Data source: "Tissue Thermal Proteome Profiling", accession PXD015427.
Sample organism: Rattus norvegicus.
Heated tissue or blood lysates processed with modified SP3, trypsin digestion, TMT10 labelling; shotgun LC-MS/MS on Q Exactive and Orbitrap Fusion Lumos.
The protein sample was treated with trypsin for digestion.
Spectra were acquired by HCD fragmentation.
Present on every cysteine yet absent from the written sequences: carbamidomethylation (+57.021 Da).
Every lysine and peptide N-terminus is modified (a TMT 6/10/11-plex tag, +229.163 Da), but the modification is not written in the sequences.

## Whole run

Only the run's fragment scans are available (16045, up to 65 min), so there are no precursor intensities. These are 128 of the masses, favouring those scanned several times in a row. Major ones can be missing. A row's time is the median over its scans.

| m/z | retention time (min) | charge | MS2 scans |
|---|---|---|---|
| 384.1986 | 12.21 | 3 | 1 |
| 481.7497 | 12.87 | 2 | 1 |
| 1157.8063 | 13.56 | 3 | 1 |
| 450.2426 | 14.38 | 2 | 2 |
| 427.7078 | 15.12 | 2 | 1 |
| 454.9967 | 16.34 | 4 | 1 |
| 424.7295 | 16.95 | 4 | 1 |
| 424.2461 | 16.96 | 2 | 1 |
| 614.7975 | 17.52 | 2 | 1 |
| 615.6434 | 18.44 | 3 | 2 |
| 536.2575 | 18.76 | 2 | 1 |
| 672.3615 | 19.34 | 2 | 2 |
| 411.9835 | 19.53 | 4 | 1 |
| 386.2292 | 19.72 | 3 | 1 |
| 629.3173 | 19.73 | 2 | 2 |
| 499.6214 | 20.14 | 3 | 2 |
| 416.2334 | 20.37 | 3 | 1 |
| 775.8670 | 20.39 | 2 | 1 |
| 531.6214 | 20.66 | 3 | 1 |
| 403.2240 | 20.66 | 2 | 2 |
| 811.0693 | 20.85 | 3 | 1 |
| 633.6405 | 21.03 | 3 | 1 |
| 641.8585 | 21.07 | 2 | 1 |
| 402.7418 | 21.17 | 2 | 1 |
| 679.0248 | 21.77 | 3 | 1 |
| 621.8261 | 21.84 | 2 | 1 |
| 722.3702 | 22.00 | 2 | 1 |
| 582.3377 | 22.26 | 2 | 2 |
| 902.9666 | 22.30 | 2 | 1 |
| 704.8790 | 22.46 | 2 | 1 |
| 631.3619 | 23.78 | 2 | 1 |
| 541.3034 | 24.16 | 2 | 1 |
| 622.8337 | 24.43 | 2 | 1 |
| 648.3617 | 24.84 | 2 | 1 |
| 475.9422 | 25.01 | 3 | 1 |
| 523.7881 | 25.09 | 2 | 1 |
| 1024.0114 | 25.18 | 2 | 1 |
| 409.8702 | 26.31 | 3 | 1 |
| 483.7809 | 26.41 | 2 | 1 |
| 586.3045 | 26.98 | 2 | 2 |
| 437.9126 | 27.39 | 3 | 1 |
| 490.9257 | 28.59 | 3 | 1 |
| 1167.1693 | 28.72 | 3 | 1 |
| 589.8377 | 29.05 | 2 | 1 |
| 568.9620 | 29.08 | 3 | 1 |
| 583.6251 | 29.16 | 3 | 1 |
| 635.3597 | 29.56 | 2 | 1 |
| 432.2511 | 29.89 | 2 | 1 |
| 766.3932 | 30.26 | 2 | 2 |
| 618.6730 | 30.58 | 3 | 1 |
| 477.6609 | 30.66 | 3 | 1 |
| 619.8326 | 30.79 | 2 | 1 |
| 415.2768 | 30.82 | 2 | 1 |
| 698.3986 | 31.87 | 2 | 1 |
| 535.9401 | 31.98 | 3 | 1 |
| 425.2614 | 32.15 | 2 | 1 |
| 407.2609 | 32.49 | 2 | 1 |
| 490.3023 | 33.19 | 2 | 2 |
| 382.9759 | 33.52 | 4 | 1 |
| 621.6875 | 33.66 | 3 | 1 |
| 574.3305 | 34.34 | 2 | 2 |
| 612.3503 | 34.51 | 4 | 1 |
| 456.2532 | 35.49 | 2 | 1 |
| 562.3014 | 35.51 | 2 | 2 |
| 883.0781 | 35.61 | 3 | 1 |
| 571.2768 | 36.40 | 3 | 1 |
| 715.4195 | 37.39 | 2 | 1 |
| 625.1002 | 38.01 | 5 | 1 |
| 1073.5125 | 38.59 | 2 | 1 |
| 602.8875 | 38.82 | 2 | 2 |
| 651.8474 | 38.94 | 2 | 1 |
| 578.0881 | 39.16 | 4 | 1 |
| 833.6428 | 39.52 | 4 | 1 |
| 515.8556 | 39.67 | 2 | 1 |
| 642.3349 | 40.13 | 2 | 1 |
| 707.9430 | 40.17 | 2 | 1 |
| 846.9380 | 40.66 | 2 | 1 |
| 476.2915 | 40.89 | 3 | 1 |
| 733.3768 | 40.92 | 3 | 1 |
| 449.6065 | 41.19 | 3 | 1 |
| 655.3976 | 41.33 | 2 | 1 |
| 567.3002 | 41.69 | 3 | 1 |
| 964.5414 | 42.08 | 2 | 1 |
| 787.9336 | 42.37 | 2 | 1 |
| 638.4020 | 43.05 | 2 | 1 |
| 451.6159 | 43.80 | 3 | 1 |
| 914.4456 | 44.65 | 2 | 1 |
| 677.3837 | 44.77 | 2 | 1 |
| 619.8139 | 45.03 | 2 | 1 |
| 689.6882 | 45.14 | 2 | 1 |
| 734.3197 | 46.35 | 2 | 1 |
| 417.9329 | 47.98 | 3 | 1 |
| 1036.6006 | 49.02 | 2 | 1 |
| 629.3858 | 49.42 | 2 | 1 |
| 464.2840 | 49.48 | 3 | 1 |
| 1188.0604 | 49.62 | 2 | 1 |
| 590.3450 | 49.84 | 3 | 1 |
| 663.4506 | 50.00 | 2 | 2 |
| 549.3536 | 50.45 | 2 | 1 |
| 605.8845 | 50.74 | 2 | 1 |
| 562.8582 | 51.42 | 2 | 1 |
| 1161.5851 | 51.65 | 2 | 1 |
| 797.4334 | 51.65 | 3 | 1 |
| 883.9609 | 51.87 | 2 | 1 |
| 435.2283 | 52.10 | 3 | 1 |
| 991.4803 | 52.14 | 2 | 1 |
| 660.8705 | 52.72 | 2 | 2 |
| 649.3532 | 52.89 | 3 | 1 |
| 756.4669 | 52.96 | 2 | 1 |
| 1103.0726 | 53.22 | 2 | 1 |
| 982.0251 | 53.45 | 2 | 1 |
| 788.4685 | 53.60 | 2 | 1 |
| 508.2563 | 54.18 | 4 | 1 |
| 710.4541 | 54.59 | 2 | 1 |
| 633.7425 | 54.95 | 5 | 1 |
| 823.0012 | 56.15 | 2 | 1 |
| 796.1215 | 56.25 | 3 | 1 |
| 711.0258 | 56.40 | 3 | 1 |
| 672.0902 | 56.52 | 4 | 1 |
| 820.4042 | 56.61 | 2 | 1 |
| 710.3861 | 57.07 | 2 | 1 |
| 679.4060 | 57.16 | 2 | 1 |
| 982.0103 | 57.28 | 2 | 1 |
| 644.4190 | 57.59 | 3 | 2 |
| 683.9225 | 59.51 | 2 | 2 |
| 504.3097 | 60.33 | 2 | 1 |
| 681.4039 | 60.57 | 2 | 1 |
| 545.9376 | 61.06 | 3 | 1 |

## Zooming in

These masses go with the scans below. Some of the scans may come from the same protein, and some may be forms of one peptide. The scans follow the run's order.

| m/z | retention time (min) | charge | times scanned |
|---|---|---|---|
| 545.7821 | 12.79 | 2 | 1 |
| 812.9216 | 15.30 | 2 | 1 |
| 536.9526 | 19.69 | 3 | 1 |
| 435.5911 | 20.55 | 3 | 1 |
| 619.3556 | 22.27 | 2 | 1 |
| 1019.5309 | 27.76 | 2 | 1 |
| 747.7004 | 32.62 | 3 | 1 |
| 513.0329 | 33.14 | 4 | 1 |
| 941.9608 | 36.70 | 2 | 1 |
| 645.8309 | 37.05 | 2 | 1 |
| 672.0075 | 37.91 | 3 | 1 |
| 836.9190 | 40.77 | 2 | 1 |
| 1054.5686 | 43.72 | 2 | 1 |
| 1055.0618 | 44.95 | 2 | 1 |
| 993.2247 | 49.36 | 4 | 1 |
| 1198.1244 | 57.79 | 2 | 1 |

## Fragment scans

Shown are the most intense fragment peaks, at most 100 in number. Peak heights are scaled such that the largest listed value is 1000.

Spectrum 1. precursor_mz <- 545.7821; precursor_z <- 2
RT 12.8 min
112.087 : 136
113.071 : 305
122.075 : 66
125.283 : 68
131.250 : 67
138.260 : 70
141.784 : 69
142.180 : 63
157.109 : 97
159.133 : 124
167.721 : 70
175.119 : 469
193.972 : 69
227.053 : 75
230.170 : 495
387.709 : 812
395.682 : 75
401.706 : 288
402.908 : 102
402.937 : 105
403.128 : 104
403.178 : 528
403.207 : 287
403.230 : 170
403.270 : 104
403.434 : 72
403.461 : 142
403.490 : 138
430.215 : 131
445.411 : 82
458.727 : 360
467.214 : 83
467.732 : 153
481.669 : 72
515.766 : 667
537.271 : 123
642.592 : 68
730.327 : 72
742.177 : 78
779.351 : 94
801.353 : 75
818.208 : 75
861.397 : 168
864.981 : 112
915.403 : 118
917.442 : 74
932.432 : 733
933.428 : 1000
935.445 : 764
Best match: unassigned

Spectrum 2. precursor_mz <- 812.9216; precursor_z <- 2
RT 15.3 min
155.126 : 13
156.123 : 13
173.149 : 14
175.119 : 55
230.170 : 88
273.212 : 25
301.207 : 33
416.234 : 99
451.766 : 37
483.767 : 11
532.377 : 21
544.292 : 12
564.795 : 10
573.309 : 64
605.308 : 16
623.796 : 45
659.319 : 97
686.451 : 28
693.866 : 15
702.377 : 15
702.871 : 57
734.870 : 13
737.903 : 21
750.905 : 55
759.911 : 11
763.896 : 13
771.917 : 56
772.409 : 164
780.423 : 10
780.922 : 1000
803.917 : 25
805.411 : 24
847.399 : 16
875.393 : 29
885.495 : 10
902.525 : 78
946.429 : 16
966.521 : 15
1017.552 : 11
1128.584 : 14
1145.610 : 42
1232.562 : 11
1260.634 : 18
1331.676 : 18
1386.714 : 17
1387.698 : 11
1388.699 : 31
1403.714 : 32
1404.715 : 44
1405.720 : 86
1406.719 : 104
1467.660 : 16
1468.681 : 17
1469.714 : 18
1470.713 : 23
Best match: ADQDSEAM[Oxidation]KR - 99%
Protein: Talin 1 (Tln1, G3V852)
Matched peaks:
  175.119 y1
  230.170 intact tag
  273.212 a1
  301.207 b1
  416.234 b2
  451.766 y6-CH4SO^2
  483.767 y6^2
  532.377 y2
  544.292 b3
  573.309 y8-CH4SO^2
  605.308 y8^2
  659.319 b4
  686.451 y4-CH4SO
  780.922 precursor-CH4SO^2
  803.917 precursor-H2O^2
  847.399 a6
  875.393 b6
  902.525 y6-CH4SO
  946.429 b7
  966.521 y6
  1017.552 y7-CH4SO
  1145.610 y8-CH4SO
  1260.634 y9-CH4SO

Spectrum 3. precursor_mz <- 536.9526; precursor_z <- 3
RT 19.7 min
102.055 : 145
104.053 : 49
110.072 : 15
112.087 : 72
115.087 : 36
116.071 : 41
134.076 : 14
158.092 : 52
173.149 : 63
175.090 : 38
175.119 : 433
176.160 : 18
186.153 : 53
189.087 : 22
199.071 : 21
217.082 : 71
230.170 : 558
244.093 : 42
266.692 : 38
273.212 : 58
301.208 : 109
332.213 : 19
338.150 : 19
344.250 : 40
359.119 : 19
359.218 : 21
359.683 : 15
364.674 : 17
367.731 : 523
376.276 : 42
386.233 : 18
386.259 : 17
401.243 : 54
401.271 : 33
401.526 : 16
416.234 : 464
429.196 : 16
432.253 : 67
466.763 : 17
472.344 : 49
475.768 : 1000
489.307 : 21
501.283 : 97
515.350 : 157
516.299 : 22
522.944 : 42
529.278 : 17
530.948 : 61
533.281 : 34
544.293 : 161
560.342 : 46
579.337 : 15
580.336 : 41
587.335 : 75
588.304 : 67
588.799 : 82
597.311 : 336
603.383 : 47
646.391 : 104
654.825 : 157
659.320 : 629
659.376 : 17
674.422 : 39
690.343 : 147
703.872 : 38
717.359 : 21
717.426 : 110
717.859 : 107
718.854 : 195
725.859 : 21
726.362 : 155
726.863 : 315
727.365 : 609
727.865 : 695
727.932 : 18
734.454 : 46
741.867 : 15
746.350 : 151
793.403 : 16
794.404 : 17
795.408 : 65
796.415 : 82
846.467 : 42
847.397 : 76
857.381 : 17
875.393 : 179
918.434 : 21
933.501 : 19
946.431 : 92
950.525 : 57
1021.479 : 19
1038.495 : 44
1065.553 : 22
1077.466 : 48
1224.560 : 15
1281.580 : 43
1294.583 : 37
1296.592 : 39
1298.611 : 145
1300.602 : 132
Relative to scan 2, the neutral mass is about 15.99 Da lighter. The peaks in common include scan 2's b1, b2, b3, b4, b6, b7 and y1. Shifted by that mass, divided by the ion's charge: that scan's y6 to 950.525, y6^2 to 475.768, y8^2 to 597.311.
Best match: ADQDSEAMKR - 99%
Protein: Talin 1 (Tln1, G3V852)
Matched peaks:
  102.055 imm E
  104.053 imm M
  112.087 imm R-NH3
  158.092 y1-NH3
  175.119 y1
  189.087 SE-CO internal
  199.071 SE-H2O internal
  217.082 SE internal
  230.170 intact tag
  244.093 DQ internal
  266.692 y2^2
  273.212 a1
  301.208 b1
  332.213 y3^2
  359.119 DQD internal
  359.218 y4-NH3^2
  367.731 y4^2
  416.234 b2
  432.253 y5^2
  466.763 y6-H2O^2
  475.768 y6^2
  489.307 MK internal
  515.350 y2-NH3
  516.299 a3
  530.948 precursor-H2O^3
  533.281 y7^2
  544.293 b3
  560.342 AMK internal
  588.304 y8-H2O^2
  588.799 y8-NH3^2
  597.311 y8^2
  646.391 y3-NH3
  654.825 y9^2
  659.320 b4
  717.426 y4-NH3
  734.454 y4
  746.350 b5
  846.467 y5-NH3
  847.397 a6
  857.381 b6-H2O
  875.393 b6
  918.434 a7
  933.501 y6-NH3
  946.431 b7
  950.525 y6
  1065.553 y7
  1077.466 b8

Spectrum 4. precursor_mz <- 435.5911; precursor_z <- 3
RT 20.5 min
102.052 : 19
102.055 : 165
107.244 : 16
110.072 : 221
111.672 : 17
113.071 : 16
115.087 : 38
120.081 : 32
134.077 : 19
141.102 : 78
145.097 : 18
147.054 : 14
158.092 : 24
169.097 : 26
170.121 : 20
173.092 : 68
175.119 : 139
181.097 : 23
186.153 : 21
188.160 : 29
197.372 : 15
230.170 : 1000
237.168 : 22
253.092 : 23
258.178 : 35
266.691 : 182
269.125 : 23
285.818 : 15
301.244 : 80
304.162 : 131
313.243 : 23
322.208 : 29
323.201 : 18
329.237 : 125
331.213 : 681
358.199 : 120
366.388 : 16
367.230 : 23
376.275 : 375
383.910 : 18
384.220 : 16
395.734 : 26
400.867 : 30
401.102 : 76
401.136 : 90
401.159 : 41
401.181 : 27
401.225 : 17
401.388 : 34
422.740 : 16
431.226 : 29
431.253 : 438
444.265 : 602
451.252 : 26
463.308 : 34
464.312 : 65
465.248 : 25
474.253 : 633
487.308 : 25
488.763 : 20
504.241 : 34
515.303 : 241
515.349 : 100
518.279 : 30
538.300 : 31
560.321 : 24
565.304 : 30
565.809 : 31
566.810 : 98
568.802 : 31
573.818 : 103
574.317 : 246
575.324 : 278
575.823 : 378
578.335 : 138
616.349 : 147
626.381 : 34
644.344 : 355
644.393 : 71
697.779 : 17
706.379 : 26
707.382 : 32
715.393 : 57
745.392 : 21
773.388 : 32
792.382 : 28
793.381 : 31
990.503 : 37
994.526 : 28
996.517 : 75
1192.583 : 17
Best match: VDAEERK - 99%
Protein: ubiquitinyl hydrolase 1 (Otud4, A0ABK0LA32)
Matched peaks:
  102.055 imm E
  230.170 intact tag
  258.178 y2-NH3^2
  266.691 y2^2
  301.244 a1
  322.208 y3-H2O^2
  329.237 b1
  331.213 y3^2
  376.275 y1
  395.734 y4^2
  422.740 y5-NH3^2
  431.253 y5^2
  444.265 b2
  465.248 b6^2
  487.308 a3
  488.763 y6^2
  515.303 b3
  515.349 y2-NH3
  616.349 a4
  644.344 b4
  644.393 y3-NH3
  745.392 a5
  773.388 b5

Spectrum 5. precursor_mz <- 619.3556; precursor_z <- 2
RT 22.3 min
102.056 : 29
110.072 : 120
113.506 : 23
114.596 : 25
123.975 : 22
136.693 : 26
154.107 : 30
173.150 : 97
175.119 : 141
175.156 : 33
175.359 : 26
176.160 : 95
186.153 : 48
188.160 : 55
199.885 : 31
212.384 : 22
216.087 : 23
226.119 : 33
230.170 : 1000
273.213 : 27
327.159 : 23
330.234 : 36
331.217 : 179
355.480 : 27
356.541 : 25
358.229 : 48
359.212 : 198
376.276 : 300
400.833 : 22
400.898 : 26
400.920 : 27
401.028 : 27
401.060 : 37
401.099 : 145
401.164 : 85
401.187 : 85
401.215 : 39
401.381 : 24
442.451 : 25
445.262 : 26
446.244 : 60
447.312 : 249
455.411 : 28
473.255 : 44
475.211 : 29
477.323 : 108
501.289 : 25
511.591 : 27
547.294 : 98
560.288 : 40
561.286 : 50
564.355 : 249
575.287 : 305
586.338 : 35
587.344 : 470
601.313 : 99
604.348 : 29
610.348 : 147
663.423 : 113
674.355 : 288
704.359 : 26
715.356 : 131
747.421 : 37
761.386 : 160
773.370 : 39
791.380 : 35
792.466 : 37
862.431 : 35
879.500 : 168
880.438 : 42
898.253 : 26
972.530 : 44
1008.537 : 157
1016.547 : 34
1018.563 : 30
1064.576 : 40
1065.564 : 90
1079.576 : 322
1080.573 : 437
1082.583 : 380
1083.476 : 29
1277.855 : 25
Best match: ESEVSTK - 99%
Protein: Ecotropic viral integration site 2B (Evi2b, D3ZM19)
Matched peaks:
  102.056 imm E
  230.170 intact tag
  331.217 a1
  359.212 b1
  376.276 y1
  446.244 b2
  477.323 y2
  547.294 a3
  564.355 y3
  575.287 b3
  610.348 precursor-H2O^2
  663.423 y4
  674.355 b4
  761.386 b5
  792.466 y5
  862.431 b6
  879.500 y6

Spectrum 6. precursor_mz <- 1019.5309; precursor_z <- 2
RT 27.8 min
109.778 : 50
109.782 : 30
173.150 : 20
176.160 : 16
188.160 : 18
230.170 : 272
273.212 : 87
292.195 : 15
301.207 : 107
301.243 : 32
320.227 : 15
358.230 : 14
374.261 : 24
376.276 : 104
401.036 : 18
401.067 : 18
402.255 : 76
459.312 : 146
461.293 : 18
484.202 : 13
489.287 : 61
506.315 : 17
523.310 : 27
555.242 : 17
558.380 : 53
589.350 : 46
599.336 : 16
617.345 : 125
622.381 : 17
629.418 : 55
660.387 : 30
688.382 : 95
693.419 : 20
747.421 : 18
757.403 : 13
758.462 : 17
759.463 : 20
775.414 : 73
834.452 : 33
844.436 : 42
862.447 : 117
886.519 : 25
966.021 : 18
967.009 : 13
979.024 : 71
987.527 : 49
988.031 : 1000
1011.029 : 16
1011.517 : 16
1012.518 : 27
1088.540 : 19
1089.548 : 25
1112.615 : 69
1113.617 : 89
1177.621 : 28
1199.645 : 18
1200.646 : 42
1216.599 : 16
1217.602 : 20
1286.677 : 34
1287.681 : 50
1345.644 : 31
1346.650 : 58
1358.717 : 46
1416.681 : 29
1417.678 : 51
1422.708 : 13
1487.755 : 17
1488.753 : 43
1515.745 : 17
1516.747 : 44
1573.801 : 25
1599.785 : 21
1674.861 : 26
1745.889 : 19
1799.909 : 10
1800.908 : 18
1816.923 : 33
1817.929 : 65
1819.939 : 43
Best match: ATSQASSPEQEAVM[Oxidation]K - 99%
Protein: Deoxynucleotidyltransferase, terminal, interacting protein 2 (Dnttip2, D3ZHM7)
Matched peaks:
  230.170 intact tag
  273.212 a1
  301.207 b1
  374.261 a2
  376.276 y1
  402.255 b2
  459.312 y2-CH4SO
  461.293 a3
  484.202 PEQE internal
  489.287 b3
  523.310 y2
  555.242 PEQEA internal
  558.380 y3-CH4SO
  589.350 a4
  599.336 b4-H2O
  617.345 b4
  622.381 y3
  629.418 y4-CH4SO
  660.387 a5
  688.382 b5
  693.419 y4
  747.421 a6
  757.403 b6-H2O
  758.462 y5-CH4SO
  775.414 b6
  834.452 a7
  844.436 b7-H2O
  862.447 b7
  886.519 y6-CH4SO
  987.527 precursor-CH4SO^2
  1088.540 b9
  1089.548 b9 M+1
  1112.615 y8-CH4SO
  1113.617 y8-CH4SO M+1
  1199.645 y9-CH4SO
  1216.599 b10
  1217.602 b10 M+1
  1286.677 y10-CH4SO
  1287.681 y10-CH4SO M+1
  1345.644 b11
  1416.681 b12
  1487.755 a13
  1515.745 b13

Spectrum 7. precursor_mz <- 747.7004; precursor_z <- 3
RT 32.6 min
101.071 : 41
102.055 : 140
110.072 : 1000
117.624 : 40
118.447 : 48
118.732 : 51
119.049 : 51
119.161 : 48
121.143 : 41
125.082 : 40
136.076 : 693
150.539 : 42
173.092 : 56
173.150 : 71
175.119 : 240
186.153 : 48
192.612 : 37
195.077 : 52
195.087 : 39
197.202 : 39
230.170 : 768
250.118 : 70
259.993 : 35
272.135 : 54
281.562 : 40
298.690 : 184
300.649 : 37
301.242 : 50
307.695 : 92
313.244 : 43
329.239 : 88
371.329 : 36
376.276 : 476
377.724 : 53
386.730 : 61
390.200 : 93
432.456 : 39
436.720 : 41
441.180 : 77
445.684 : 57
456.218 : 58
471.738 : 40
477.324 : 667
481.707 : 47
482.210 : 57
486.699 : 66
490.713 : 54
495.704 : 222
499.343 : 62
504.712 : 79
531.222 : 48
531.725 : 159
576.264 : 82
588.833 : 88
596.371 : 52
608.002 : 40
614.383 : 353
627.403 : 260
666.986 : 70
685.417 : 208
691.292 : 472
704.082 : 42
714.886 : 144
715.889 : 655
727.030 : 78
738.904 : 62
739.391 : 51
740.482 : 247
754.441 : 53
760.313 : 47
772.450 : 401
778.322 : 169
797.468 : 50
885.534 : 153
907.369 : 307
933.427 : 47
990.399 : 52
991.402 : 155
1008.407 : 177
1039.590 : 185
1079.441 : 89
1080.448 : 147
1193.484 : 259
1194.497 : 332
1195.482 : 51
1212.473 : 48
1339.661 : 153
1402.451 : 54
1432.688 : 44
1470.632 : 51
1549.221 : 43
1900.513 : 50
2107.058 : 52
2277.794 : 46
Best match: CADDSETANYISAHTK - 99%
Protein: E3 ubiquitin-protein ligase ARIH2 (Arih2, A0A8I6A0Y1)
Matched peaks:
  102.055 imm E
  110.072 imm H
  136.076 imm Y
  173.092 TA internal
  230.170 intact tag
  298.690 y3-H2O^2
  307.695 y3^2
  376.276 y1
  377.724 y5-H2O^2
  386.730 y5^2
  390.200 b1
  477.324 y2
  576.264 b3
  596.371 y3-H2O
  614.383 y3
  685.417 y4
  691.292 b4
  754.441 y5-H2O
  760.313 b5-H2O
  772.450 y5
  778.322 b5
  885.534 y6
  907.369 b6
  990.399 b7-H2O
  1008.407 b7
  1079.441 b8
  1193.484 b9
  1194.497 b9 M+1

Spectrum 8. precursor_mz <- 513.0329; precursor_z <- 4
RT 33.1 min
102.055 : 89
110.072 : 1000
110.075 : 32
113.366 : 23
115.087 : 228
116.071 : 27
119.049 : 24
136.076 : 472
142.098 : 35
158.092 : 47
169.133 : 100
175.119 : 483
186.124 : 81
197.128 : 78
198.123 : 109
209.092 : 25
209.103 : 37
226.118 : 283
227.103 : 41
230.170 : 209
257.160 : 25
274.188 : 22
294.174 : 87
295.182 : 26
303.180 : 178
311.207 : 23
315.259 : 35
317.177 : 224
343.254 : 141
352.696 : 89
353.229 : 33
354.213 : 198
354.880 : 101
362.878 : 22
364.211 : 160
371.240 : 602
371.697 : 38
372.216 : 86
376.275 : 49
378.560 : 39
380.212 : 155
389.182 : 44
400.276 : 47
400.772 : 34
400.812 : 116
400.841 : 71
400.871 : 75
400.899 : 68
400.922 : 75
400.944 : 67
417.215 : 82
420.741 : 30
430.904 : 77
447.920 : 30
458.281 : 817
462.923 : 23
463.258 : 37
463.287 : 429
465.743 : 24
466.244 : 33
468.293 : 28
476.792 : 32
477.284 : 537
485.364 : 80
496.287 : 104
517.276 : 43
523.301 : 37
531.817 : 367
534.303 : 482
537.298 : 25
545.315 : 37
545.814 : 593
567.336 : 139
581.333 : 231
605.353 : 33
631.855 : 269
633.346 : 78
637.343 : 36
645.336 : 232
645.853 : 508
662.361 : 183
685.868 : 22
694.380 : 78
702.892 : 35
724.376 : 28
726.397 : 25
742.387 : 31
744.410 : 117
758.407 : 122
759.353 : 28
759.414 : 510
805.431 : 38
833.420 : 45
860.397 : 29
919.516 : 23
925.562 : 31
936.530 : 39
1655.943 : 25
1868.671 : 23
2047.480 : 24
Best match: LDERPIHAEPQYPVR - 99%
Protein: Cadherin-2 (Cdh2, Q9Z1Y3)
Matched peaks:
  102.055 imm E
  110.072 imm H
  136.076 imm Y
  158.092 y1-NH3
  169.133 PV-CO internal
  175.119 y1
  186.124 y3^2
  197.128 PV internal
  198.123 PQ-CO internal
  209.092 EP-H2O internal
  209.103 HA internal
  226.118 PQ internal
  227.103 EP internal
  230.170 intact tag
  257.160 y2-NH3
  274.188 y2
  315.259 a1
  343.254 b1
  353.229 y3-H2O
  354.213 y3-NH3
  364.211 b7^3
  371.240 y3
  371.697 y6-NH3^2
  372.216 b4^2
  380.212 y6^2
  389.182 PQY internal
  420.741 b5^2
  430.904 b9^3
  458.281 b2
  463.258 b10^3
  477.284 b6^2
  496.287 ERPI internal
  517.276 y4-NH3
  534.303 y4
  537.298 b7-NH3^2
  545.814 b7^2
  581.333 b8^2
  637.343 b9-NH3^2
  645.336 y5-NH3
  645.853 b9^2
  662.361 y5
  685.868 b10-NH3^2
  694.380 b10^2
  726.397 b4-NH3
  742.387 y6-NH3
  758.407 b11^2
  759.414 y6
  936.530 b6-NH3

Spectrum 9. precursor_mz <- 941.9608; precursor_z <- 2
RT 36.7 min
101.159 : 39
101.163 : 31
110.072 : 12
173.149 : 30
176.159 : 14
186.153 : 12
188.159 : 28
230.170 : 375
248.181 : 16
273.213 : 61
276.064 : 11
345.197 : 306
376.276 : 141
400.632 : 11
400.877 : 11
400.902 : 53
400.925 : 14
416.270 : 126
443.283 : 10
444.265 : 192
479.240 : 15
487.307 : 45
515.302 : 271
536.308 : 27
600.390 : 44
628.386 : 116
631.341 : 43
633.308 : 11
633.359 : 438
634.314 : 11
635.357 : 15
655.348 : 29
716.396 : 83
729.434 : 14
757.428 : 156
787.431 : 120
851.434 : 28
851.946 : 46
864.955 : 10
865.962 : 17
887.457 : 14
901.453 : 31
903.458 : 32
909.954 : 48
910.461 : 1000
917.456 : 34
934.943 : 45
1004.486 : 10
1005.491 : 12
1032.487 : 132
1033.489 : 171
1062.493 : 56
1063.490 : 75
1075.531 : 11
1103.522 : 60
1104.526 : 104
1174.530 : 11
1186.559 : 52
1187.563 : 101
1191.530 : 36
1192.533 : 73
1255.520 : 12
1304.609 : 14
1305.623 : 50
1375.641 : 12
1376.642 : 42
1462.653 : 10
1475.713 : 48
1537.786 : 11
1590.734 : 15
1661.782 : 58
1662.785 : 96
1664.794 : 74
Best match: DVALECDAM[Oxidation]PCK - 99%
Protein: Deoxynucleotidyltransferase, terminal, interacting protein 2 (Dnttip2, D3ZHM7)
Matched peaks:
  230.170 intact tag
  345.197 b1
  376.276 y1
  416.270 a2
  444.265 b2
  487.307 a3
  515.302 b3
  536.308 y2
  600.390 a4
  628.386 b4
  633.359 y3
  716.396 y4-CH4SO
  729.434 a5
  757.428 b5
  787.431 y5-CH4SO
  851.434 y5
  909.954 precursor-CH4SO^2
  917.456 b6
  1004.486 a7
  1005.491 a7 M+1
  1032.487 b7
  1033.489 b7 M+1
  1062.493 y7-CH4SO
  1075.531 a8
  1103.522 b8
  1186.559 b9-CH4SO
  1191.530 y8-CH4SO
  1255.520 y8
  1304.609 y9-CH4SO

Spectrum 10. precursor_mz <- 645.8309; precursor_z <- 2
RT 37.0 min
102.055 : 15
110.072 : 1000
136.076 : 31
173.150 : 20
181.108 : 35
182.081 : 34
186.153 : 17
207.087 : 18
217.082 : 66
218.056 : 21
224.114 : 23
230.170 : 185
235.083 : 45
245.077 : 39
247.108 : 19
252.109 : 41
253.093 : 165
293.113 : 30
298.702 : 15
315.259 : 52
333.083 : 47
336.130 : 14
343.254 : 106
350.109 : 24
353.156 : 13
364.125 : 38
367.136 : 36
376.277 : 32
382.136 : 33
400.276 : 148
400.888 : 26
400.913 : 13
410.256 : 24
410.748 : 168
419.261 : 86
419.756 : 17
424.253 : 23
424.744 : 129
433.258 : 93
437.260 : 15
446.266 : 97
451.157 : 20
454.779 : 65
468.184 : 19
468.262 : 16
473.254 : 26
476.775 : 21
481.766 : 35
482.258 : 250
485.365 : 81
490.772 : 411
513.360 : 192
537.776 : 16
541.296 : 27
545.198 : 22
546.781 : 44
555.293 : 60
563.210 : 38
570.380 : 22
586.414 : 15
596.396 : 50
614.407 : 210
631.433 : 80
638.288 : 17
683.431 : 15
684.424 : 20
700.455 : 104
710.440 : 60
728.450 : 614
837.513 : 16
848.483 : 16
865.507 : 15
Best match: IGITNHDEY - 99%
Protein: Talin 1 (Tln1, G3V852)
Matched peaks:
  102.055 imm E
  110.072 imm H
  136.076 imm Y
  182.081 y1
  217.082 DE-CO internal
  224.114 NH-CO internal
  230.170 intact tag
  245.077 DE internal
  252.109 NH internal
  253.093 HD internal
  293.113 y2-H2O
  315.259 a1
  343.254 b1
  353.156 TNH internal
  364.125 HDE-H2O internal
  367.136 NHD internal
  382.136 HDE internal
  400.276 b2
  424.253 b6-H2O^2
  424.744 b6-NH3^2
  433.258 b6^2
  468.184 TNHD internal
  481.766 b7-H2O^2
  482.258 b7-NH3^2
  485.365 a3
  490.772 b7^2
  513.360 b3
  545.198 y4-H2O
  546.781 b8-NH3^2
  555.293 b8^2
  563.210 y4
  586.414 a4
  596.396 b4-H2O
  614.407 b4
  700.455 a5
  710.440 b5-H2O
  728.450 b5
  837.513 a6
  848.483 b6-NH3
  865.507 b6

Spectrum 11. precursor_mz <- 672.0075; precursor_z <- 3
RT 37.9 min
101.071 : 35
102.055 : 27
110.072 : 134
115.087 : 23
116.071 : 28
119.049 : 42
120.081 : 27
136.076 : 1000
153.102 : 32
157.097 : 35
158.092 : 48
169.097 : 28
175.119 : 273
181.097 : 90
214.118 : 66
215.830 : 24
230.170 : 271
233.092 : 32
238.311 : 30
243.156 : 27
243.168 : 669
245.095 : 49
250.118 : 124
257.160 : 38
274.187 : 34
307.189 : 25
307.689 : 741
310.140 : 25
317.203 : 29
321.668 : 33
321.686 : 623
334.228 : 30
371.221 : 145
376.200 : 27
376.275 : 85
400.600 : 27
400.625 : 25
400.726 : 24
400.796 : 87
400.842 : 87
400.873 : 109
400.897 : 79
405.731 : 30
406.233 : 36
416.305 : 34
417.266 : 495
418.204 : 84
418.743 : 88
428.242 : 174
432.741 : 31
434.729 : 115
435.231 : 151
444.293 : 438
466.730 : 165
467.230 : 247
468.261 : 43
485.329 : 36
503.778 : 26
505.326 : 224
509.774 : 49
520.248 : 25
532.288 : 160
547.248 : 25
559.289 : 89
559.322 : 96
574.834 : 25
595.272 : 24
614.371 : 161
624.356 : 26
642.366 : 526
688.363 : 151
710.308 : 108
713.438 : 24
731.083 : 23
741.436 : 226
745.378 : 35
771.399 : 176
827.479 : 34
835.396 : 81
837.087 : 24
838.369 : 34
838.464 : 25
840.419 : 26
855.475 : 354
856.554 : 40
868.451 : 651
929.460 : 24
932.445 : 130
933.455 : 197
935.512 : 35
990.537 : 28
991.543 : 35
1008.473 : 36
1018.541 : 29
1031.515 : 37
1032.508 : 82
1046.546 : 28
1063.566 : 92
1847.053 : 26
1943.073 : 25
Best match: RDYSIAAGLQYEGGER - 90%
Protein: ubiquitinyl hydrolase 1 (Otud4, A0ABK0LA32)
Matched peaks:
  101.071 imm Q
  102.055 imm E
  136.076 imm Y
  158.092 y1-NH3
  175.119 y1
  181.097 y3^2
  230.170 intact tag
  376.200 b4^2
  418.204 y4
  432.741 b5^2
  467.230 y8-H2O^2
  468.261 b6^2
  503.778 b7^2
  532.288 b8^2
  547.248 y5
  710.308 y6
  838.369 y7
  935.512 b6
  1008.473 y9
  1046.546 b8-NH3
  1063.566 b8

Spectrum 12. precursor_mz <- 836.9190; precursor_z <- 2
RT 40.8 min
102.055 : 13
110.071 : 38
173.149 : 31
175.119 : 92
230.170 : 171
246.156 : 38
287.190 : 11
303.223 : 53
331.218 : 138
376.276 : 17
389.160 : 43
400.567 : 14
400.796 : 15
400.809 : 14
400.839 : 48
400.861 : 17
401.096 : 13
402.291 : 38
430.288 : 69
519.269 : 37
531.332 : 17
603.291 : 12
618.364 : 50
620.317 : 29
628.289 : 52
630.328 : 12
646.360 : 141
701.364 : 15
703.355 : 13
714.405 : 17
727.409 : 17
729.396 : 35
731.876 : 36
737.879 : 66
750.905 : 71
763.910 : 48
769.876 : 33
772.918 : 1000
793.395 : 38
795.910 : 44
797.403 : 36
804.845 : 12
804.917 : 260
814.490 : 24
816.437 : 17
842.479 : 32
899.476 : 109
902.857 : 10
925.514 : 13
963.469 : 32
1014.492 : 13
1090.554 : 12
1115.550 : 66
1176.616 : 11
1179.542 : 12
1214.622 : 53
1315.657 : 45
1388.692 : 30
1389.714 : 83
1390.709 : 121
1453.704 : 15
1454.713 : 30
Best match: TVTDM[Oxidation]LM[Oxidation]TICAR - 99%
Protein: Talin 1 (Tln1, G3V852)
Matched peaks:
  175.119 y1
  230.170 intact tag
  246.156 y2
  303.223 a1
  331.218 b1
  389.160 y3-NH3
  402.291 a2
  430.288 b2
  519.269 y4
  531.332 b3
  603.291 y5-NH3
  618.364 a4
  620.317 y5
  646.360 b4
  703.355 y6-CH4SO
  729.396 b5-CH4SO
  793.395 b5
  804.917 precursor-CH4SO^2
  816.437 y7-CH4SO
  842.479 b6-CH4SO
  963.469 y8-CH4SO
  1179.542 y10-CH4SO

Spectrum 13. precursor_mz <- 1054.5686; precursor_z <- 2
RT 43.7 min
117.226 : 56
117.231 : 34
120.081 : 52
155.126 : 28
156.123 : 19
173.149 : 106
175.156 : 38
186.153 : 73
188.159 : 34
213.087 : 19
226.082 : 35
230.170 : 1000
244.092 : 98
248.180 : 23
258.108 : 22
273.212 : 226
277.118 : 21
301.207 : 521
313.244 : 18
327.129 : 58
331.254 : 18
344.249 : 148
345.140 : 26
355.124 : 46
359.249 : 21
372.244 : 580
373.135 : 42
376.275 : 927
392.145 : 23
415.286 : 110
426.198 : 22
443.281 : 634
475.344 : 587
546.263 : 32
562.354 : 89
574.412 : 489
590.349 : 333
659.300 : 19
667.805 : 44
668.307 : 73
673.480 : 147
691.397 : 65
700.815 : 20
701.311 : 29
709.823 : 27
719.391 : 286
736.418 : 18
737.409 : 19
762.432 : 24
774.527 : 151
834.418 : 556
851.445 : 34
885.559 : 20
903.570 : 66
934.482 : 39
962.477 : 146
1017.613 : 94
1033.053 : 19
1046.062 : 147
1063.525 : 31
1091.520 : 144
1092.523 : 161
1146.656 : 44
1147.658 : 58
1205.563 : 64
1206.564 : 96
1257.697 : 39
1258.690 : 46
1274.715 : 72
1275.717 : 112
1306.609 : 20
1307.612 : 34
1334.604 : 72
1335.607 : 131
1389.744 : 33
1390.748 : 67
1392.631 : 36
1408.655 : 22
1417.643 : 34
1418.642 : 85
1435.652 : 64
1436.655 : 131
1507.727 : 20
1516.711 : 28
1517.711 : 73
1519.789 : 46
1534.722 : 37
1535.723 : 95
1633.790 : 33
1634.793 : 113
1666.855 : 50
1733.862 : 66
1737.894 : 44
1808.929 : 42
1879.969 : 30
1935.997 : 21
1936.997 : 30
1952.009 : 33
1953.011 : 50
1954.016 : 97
Best match: AAAFEDQENETVVVK - 99%
Protein: Talin 1 (Tln1, G3V852)
Matched peaks:
  120.081 imm F
  230.170 intact tag
  244.092 DQ internal
  258.108 QE internal
  273.212 a1
  277.118 FE internal
  301.207 b1
  327.129 NET-H2O internal
  344.249 a2
  345.140 NET internal
  355.124 EDQ-H2O internal
  359.249 y1-NH3
  372.244 b2
  373.135 EDQ internal
  376.275 y1
  392.145 FED internal
  415.286 a3
  443.281 b3
  475.344 y2
  562.354 a4
  574.412 y3
  590.349 b4
  673.480 y4
  691.397 a5
  719.391 b5
  774.527 y5
  834.418 b6
  885.559 y6-H2O
  903.570 y6
  934.482 a7
  962.477 b7
  1017.613 y7
  1046.062 precursor-NH3^2
  1063.525 a8
  1091.520 b8
  1092.523 b8 M+1
  1146.656 y8
  1147.658 y8 M+1
  1205.563 b9
  1257.697 y9-NH3
  1258.690 y9-NH3 M+1
  1274.715 y9
  1275.717 y9 M+1
  1306.609 a10
  1334.604 b10
  1389.744 y10
  1417.643 b11-H2O
  1435.652 b11
  1516.711 b12-H2O
  1534.722 b12
  1633.790 b13

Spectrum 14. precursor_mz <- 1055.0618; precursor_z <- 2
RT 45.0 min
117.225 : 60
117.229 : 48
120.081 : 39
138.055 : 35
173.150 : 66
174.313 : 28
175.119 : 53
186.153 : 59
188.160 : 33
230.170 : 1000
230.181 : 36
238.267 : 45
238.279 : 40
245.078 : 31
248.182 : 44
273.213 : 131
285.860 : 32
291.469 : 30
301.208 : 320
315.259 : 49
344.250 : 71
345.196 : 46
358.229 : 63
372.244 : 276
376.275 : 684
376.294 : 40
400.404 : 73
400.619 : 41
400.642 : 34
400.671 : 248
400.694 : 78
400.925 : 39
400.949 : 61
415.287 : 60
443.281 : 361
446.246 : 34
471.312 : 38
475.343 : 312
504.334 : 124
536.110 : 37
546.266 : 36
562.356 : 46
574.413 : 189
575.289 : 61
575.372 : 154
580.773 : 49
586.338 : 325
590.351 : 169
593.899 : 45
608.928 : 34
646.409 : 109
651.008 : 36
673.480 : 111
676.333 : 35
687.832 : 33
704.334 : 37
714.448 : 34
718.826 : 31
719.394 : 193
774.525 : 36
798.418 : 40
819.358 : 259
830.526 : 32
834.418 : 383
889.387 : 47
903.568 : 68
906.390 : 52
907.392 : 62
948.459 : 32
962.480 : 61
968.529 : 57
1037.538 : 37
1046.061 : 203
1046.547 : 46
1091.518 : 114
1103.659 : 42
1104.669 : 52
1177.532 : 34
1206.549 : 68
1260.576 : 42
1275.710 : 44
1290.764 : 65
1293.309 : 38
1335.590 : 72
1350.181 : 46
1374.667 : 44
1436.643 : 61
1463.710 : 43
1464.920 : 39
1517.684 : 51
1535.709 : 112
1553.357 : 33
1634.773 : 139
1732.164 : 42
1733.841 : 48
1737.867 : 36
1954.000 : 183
Compared with scan 13, this peptide measures about 0.99 Da heavier. Recurring here: that scan's b7, b8, y1, y2, y3, y4, y5 and y6. Moved by the same mass: that scan's b9 to 1206.549, b10 to 1335.590, b11 to 1436.643, b12 to 1535.709, b13 to 1634.773.
Best match: AAAFEDQEN[Deamidated]ETVVVK - 99%
Protein: Talin 1 (Tln1, G3V852)
Matched peaks:
  120.081 imm F
  230.170 intact tag
  245.078 ED internal
  273.213 a1
  301.208 b1
  344.250 a2
  372.244 b2
  376.275 y1
  415.287 a3
  443.281 b3
  475.343 y2
  562.356 a4
  574.413 y3
  590.351 b4
  673.480 y4
  719.394 b5
  774.525 y5
  834.418 b6
  903.568 y6
  962.480 b7
  1046.061 precursor-H2O^2
  1046.547 precursor-NH3^2
  1091.518 b8
  1206.549 b9
  1275.710 y9
  1335.590 b10
  1436.643 b11
  1517.684 b12-H2O
  1535.709 b12
  1634.773 b13
  1733.841 b14
  1737.867 y13

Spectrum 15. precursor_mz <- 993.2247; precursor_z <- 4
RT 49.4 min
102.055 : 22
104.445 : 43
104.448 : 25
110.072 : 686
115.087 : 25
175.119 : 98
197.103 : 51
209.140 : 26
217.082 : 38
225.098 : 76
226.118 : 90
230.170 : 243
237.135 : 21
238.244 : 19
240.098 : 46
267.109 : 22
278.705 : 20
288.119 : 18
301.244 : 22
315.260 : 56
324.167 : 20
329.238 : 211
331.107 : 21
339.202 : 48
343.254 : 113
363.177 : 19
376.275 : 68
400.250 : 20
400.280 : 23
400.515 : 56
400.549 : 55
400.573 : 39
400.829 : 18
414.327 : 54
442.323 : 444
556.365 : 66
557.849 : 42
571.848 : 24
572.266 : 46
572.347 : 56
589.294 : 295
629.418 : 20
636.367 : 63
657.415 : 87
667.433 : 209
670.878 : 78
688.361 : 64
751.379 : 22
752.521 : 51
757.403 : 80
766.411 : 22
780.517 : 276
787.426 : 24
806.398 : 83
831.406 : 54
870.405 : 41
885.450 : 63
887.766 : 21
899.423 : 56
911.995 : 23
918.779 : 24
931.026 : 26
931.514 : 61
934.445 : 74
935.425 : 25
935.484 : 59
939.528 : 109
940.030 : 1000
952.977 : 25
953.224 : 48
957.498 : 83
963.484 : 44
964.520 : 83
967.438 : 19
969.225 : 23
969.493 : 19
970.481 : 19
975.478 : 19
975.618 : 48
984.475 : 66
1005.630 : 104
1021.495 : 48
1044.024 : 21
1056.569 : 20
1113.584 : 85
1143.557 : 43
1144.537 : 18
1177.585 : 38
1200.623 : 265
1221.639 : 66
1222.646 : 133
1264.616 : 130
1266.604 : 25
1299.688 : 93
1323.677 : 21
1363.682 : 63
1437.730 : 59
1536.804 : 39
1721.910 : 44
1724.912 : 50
Best match: VIPQLPQHES[Phospho]GDEGAVSEAESHVSGVSM[Oxidation]VVPSTER - 95%
Protein: Deoxynucleotidyltransferase, terminal, interacting protein 2 (Dnttip2, D3ZHM7)
Matched peaks:
  102.055 imm E
  110.072 imm H
  175.119 y1
  197.103 SH-CO internal
  209.140 HV-CO internal
  217.082 SE internal
  225.098 SH internal
  226.118 PQ internal
  230.170 intact tag
  237.135 HV internal
  267.109 HE internal
  288.119 SEA internal
  301.244 a1
  324.167 SHV internal
  329.238 b1
  339.202 IPQ internal
  363.177 PQH internal
  414.327 a2
  442.323 b2
  571.848 b8^2
  572.266 y5-NH3
  589.294 y5
  636.367 b9^2
  667.433 b4
  670.878 b10-H3PO4^2
  688.361 y6
  752.521 a5
  780.517 b5
  787.426 y7
  870.405 b13^2
  885.450 b15-H3PO4^2
  934.445 b15^2
  957.498 y9-CH4SO
  1005.630 b7
  1021.495 y9
  1056.569 y10-CH4SO
  1113.584 y11-CH4SO
  1177.585 y11
  1200.623 y12-CH4SO
  1264.616 y12
  1299.688 y13-CH4SO
  1363.682 y13

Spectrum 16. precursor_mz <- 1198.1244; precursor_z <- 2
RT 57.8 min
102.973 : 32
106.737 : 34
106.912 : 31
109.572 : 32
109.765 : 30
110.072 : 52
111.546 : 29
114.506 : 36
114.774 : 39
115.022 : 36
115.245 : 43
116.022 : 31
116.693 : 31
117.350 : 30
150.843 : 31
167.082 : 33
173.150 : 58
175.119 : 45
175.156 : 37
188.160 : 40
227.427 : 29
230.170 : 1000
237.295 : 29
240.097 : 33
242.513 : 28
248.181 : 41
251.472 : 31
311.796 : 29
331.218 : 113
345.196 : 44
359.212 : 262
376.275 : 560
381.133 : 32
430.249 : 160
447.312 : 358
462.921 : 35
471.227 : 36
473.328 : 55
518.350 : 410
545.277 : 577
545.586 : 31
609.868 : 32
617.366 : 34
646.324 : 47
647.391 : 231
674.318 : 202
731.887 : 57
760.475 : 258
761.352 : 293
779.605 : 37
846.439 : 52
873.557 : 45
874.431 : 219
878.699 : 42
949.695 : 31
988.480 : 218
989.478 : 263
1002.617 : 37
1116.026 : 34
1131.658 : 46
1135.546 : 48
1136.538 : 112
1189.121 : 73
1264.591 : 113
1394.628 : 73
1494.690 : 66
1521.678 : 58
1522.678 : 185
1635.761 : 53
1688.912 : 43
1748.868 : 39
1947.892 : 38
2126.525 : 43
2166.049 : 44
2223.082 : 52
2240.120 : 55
Best match: EADESLNFEEQ[Deamidated]ILEAAK - 95%
Protein: Talin 1 (Tln1, G3V852)
Matched peaks:
  230.170 intact tag
  331.218 a1
  359.212 b1
  376.275 y1
  430.249 b2
  447.312 y2
  518.350 y3
  545.277 b3
  646.324 a4
  647.391 y4
  674.318 b4
  760.475 y5
  761.352 b5
  846.439 a6
  873.557 y6
  874.431 b6
  988.480 b7
  989.478 b7 M+1
  1131.658 y8
  1135.546 b8
  1189.121 precursor-H2O^2
  1264.591 b9
  1522.678 b11
  1635.761 b12

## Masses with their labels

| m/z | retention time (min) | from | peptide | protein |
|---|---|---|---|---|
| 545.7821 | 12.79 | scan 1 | unknown | - |
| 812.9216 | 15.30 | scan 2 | ADQDSEAM[Oxidation]KR | Tln1 |
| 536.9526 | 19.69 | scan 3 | ADQDSEAMKR | Tln1 |
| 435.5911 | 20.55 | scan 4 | VDAEERK | Otud4 |
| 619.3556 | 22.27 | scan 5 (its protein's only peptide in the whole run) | ESEVSTK | Evi2b (rests on one peptide) |
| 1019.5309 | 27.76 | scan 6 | ATSQASSPEQEAVM[Oxidation]K | Dnttip2 |
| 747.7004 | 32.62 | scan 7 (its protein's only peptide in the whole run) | CADDSETANYISAHTK | Arih2 (rests on one peptide) |
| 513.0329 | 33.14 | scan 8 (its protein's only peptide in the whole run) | LDERPIHAEPQYPVR | Cdh2 (rests on one peptide) |
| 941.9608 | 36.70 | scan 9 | DVALECDAM[Oxidation]PCK | Dnttip2 |
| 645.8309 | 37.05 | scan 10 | IGITNHDEY | Tln1 |
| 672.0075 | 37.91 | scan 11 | RDYSIAAGLQYEGGER | Otud4 |
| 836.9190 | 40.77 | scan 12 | TVTDM[Oxidation]LM[Oxidation]TICAR | Tln1 |
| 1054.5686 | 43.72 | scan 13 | AAAFEDQENETVVVK | Tln1 |
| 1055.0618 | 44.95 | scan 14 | AAAFEDQEN[Deamidated]ETVVVK | Tln1 |
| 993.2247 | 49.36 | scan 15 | VIPQLPQHES[Phospho]GDEGAVSEAESHVSGVSM[Oxidation]VVPSTER | Dnttip2 |
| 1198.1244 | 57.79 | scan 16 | EADESLNFEEQ[Deamidated]ILEAAK | Tln1 |

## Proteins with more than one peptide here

- Scans 2, 3, 10, 12, 13, 14 and 16: 5 peptides of Talin 1 (Tln1, G3V852). These scans cover residues 107-127, 2383-2399, 2495-2504 and 2526-2540 of its 2590 residues.
- Scans 4 and 11: 2 peptides of ubiquitinyl hydrolase 1 (Otud4, A0ABK0LA32). These scans cover residues 272-287 and 505-511 of its 1106 residues.
- Scans 6, 9 and 15: 3 peptides of Deoxynucleotidyltransferase, terminal, interacting protein 2 (Dnttip2, D3ZHM7). These scans cover residues 121-155, 352-366 and 420-431 of its 761 residues.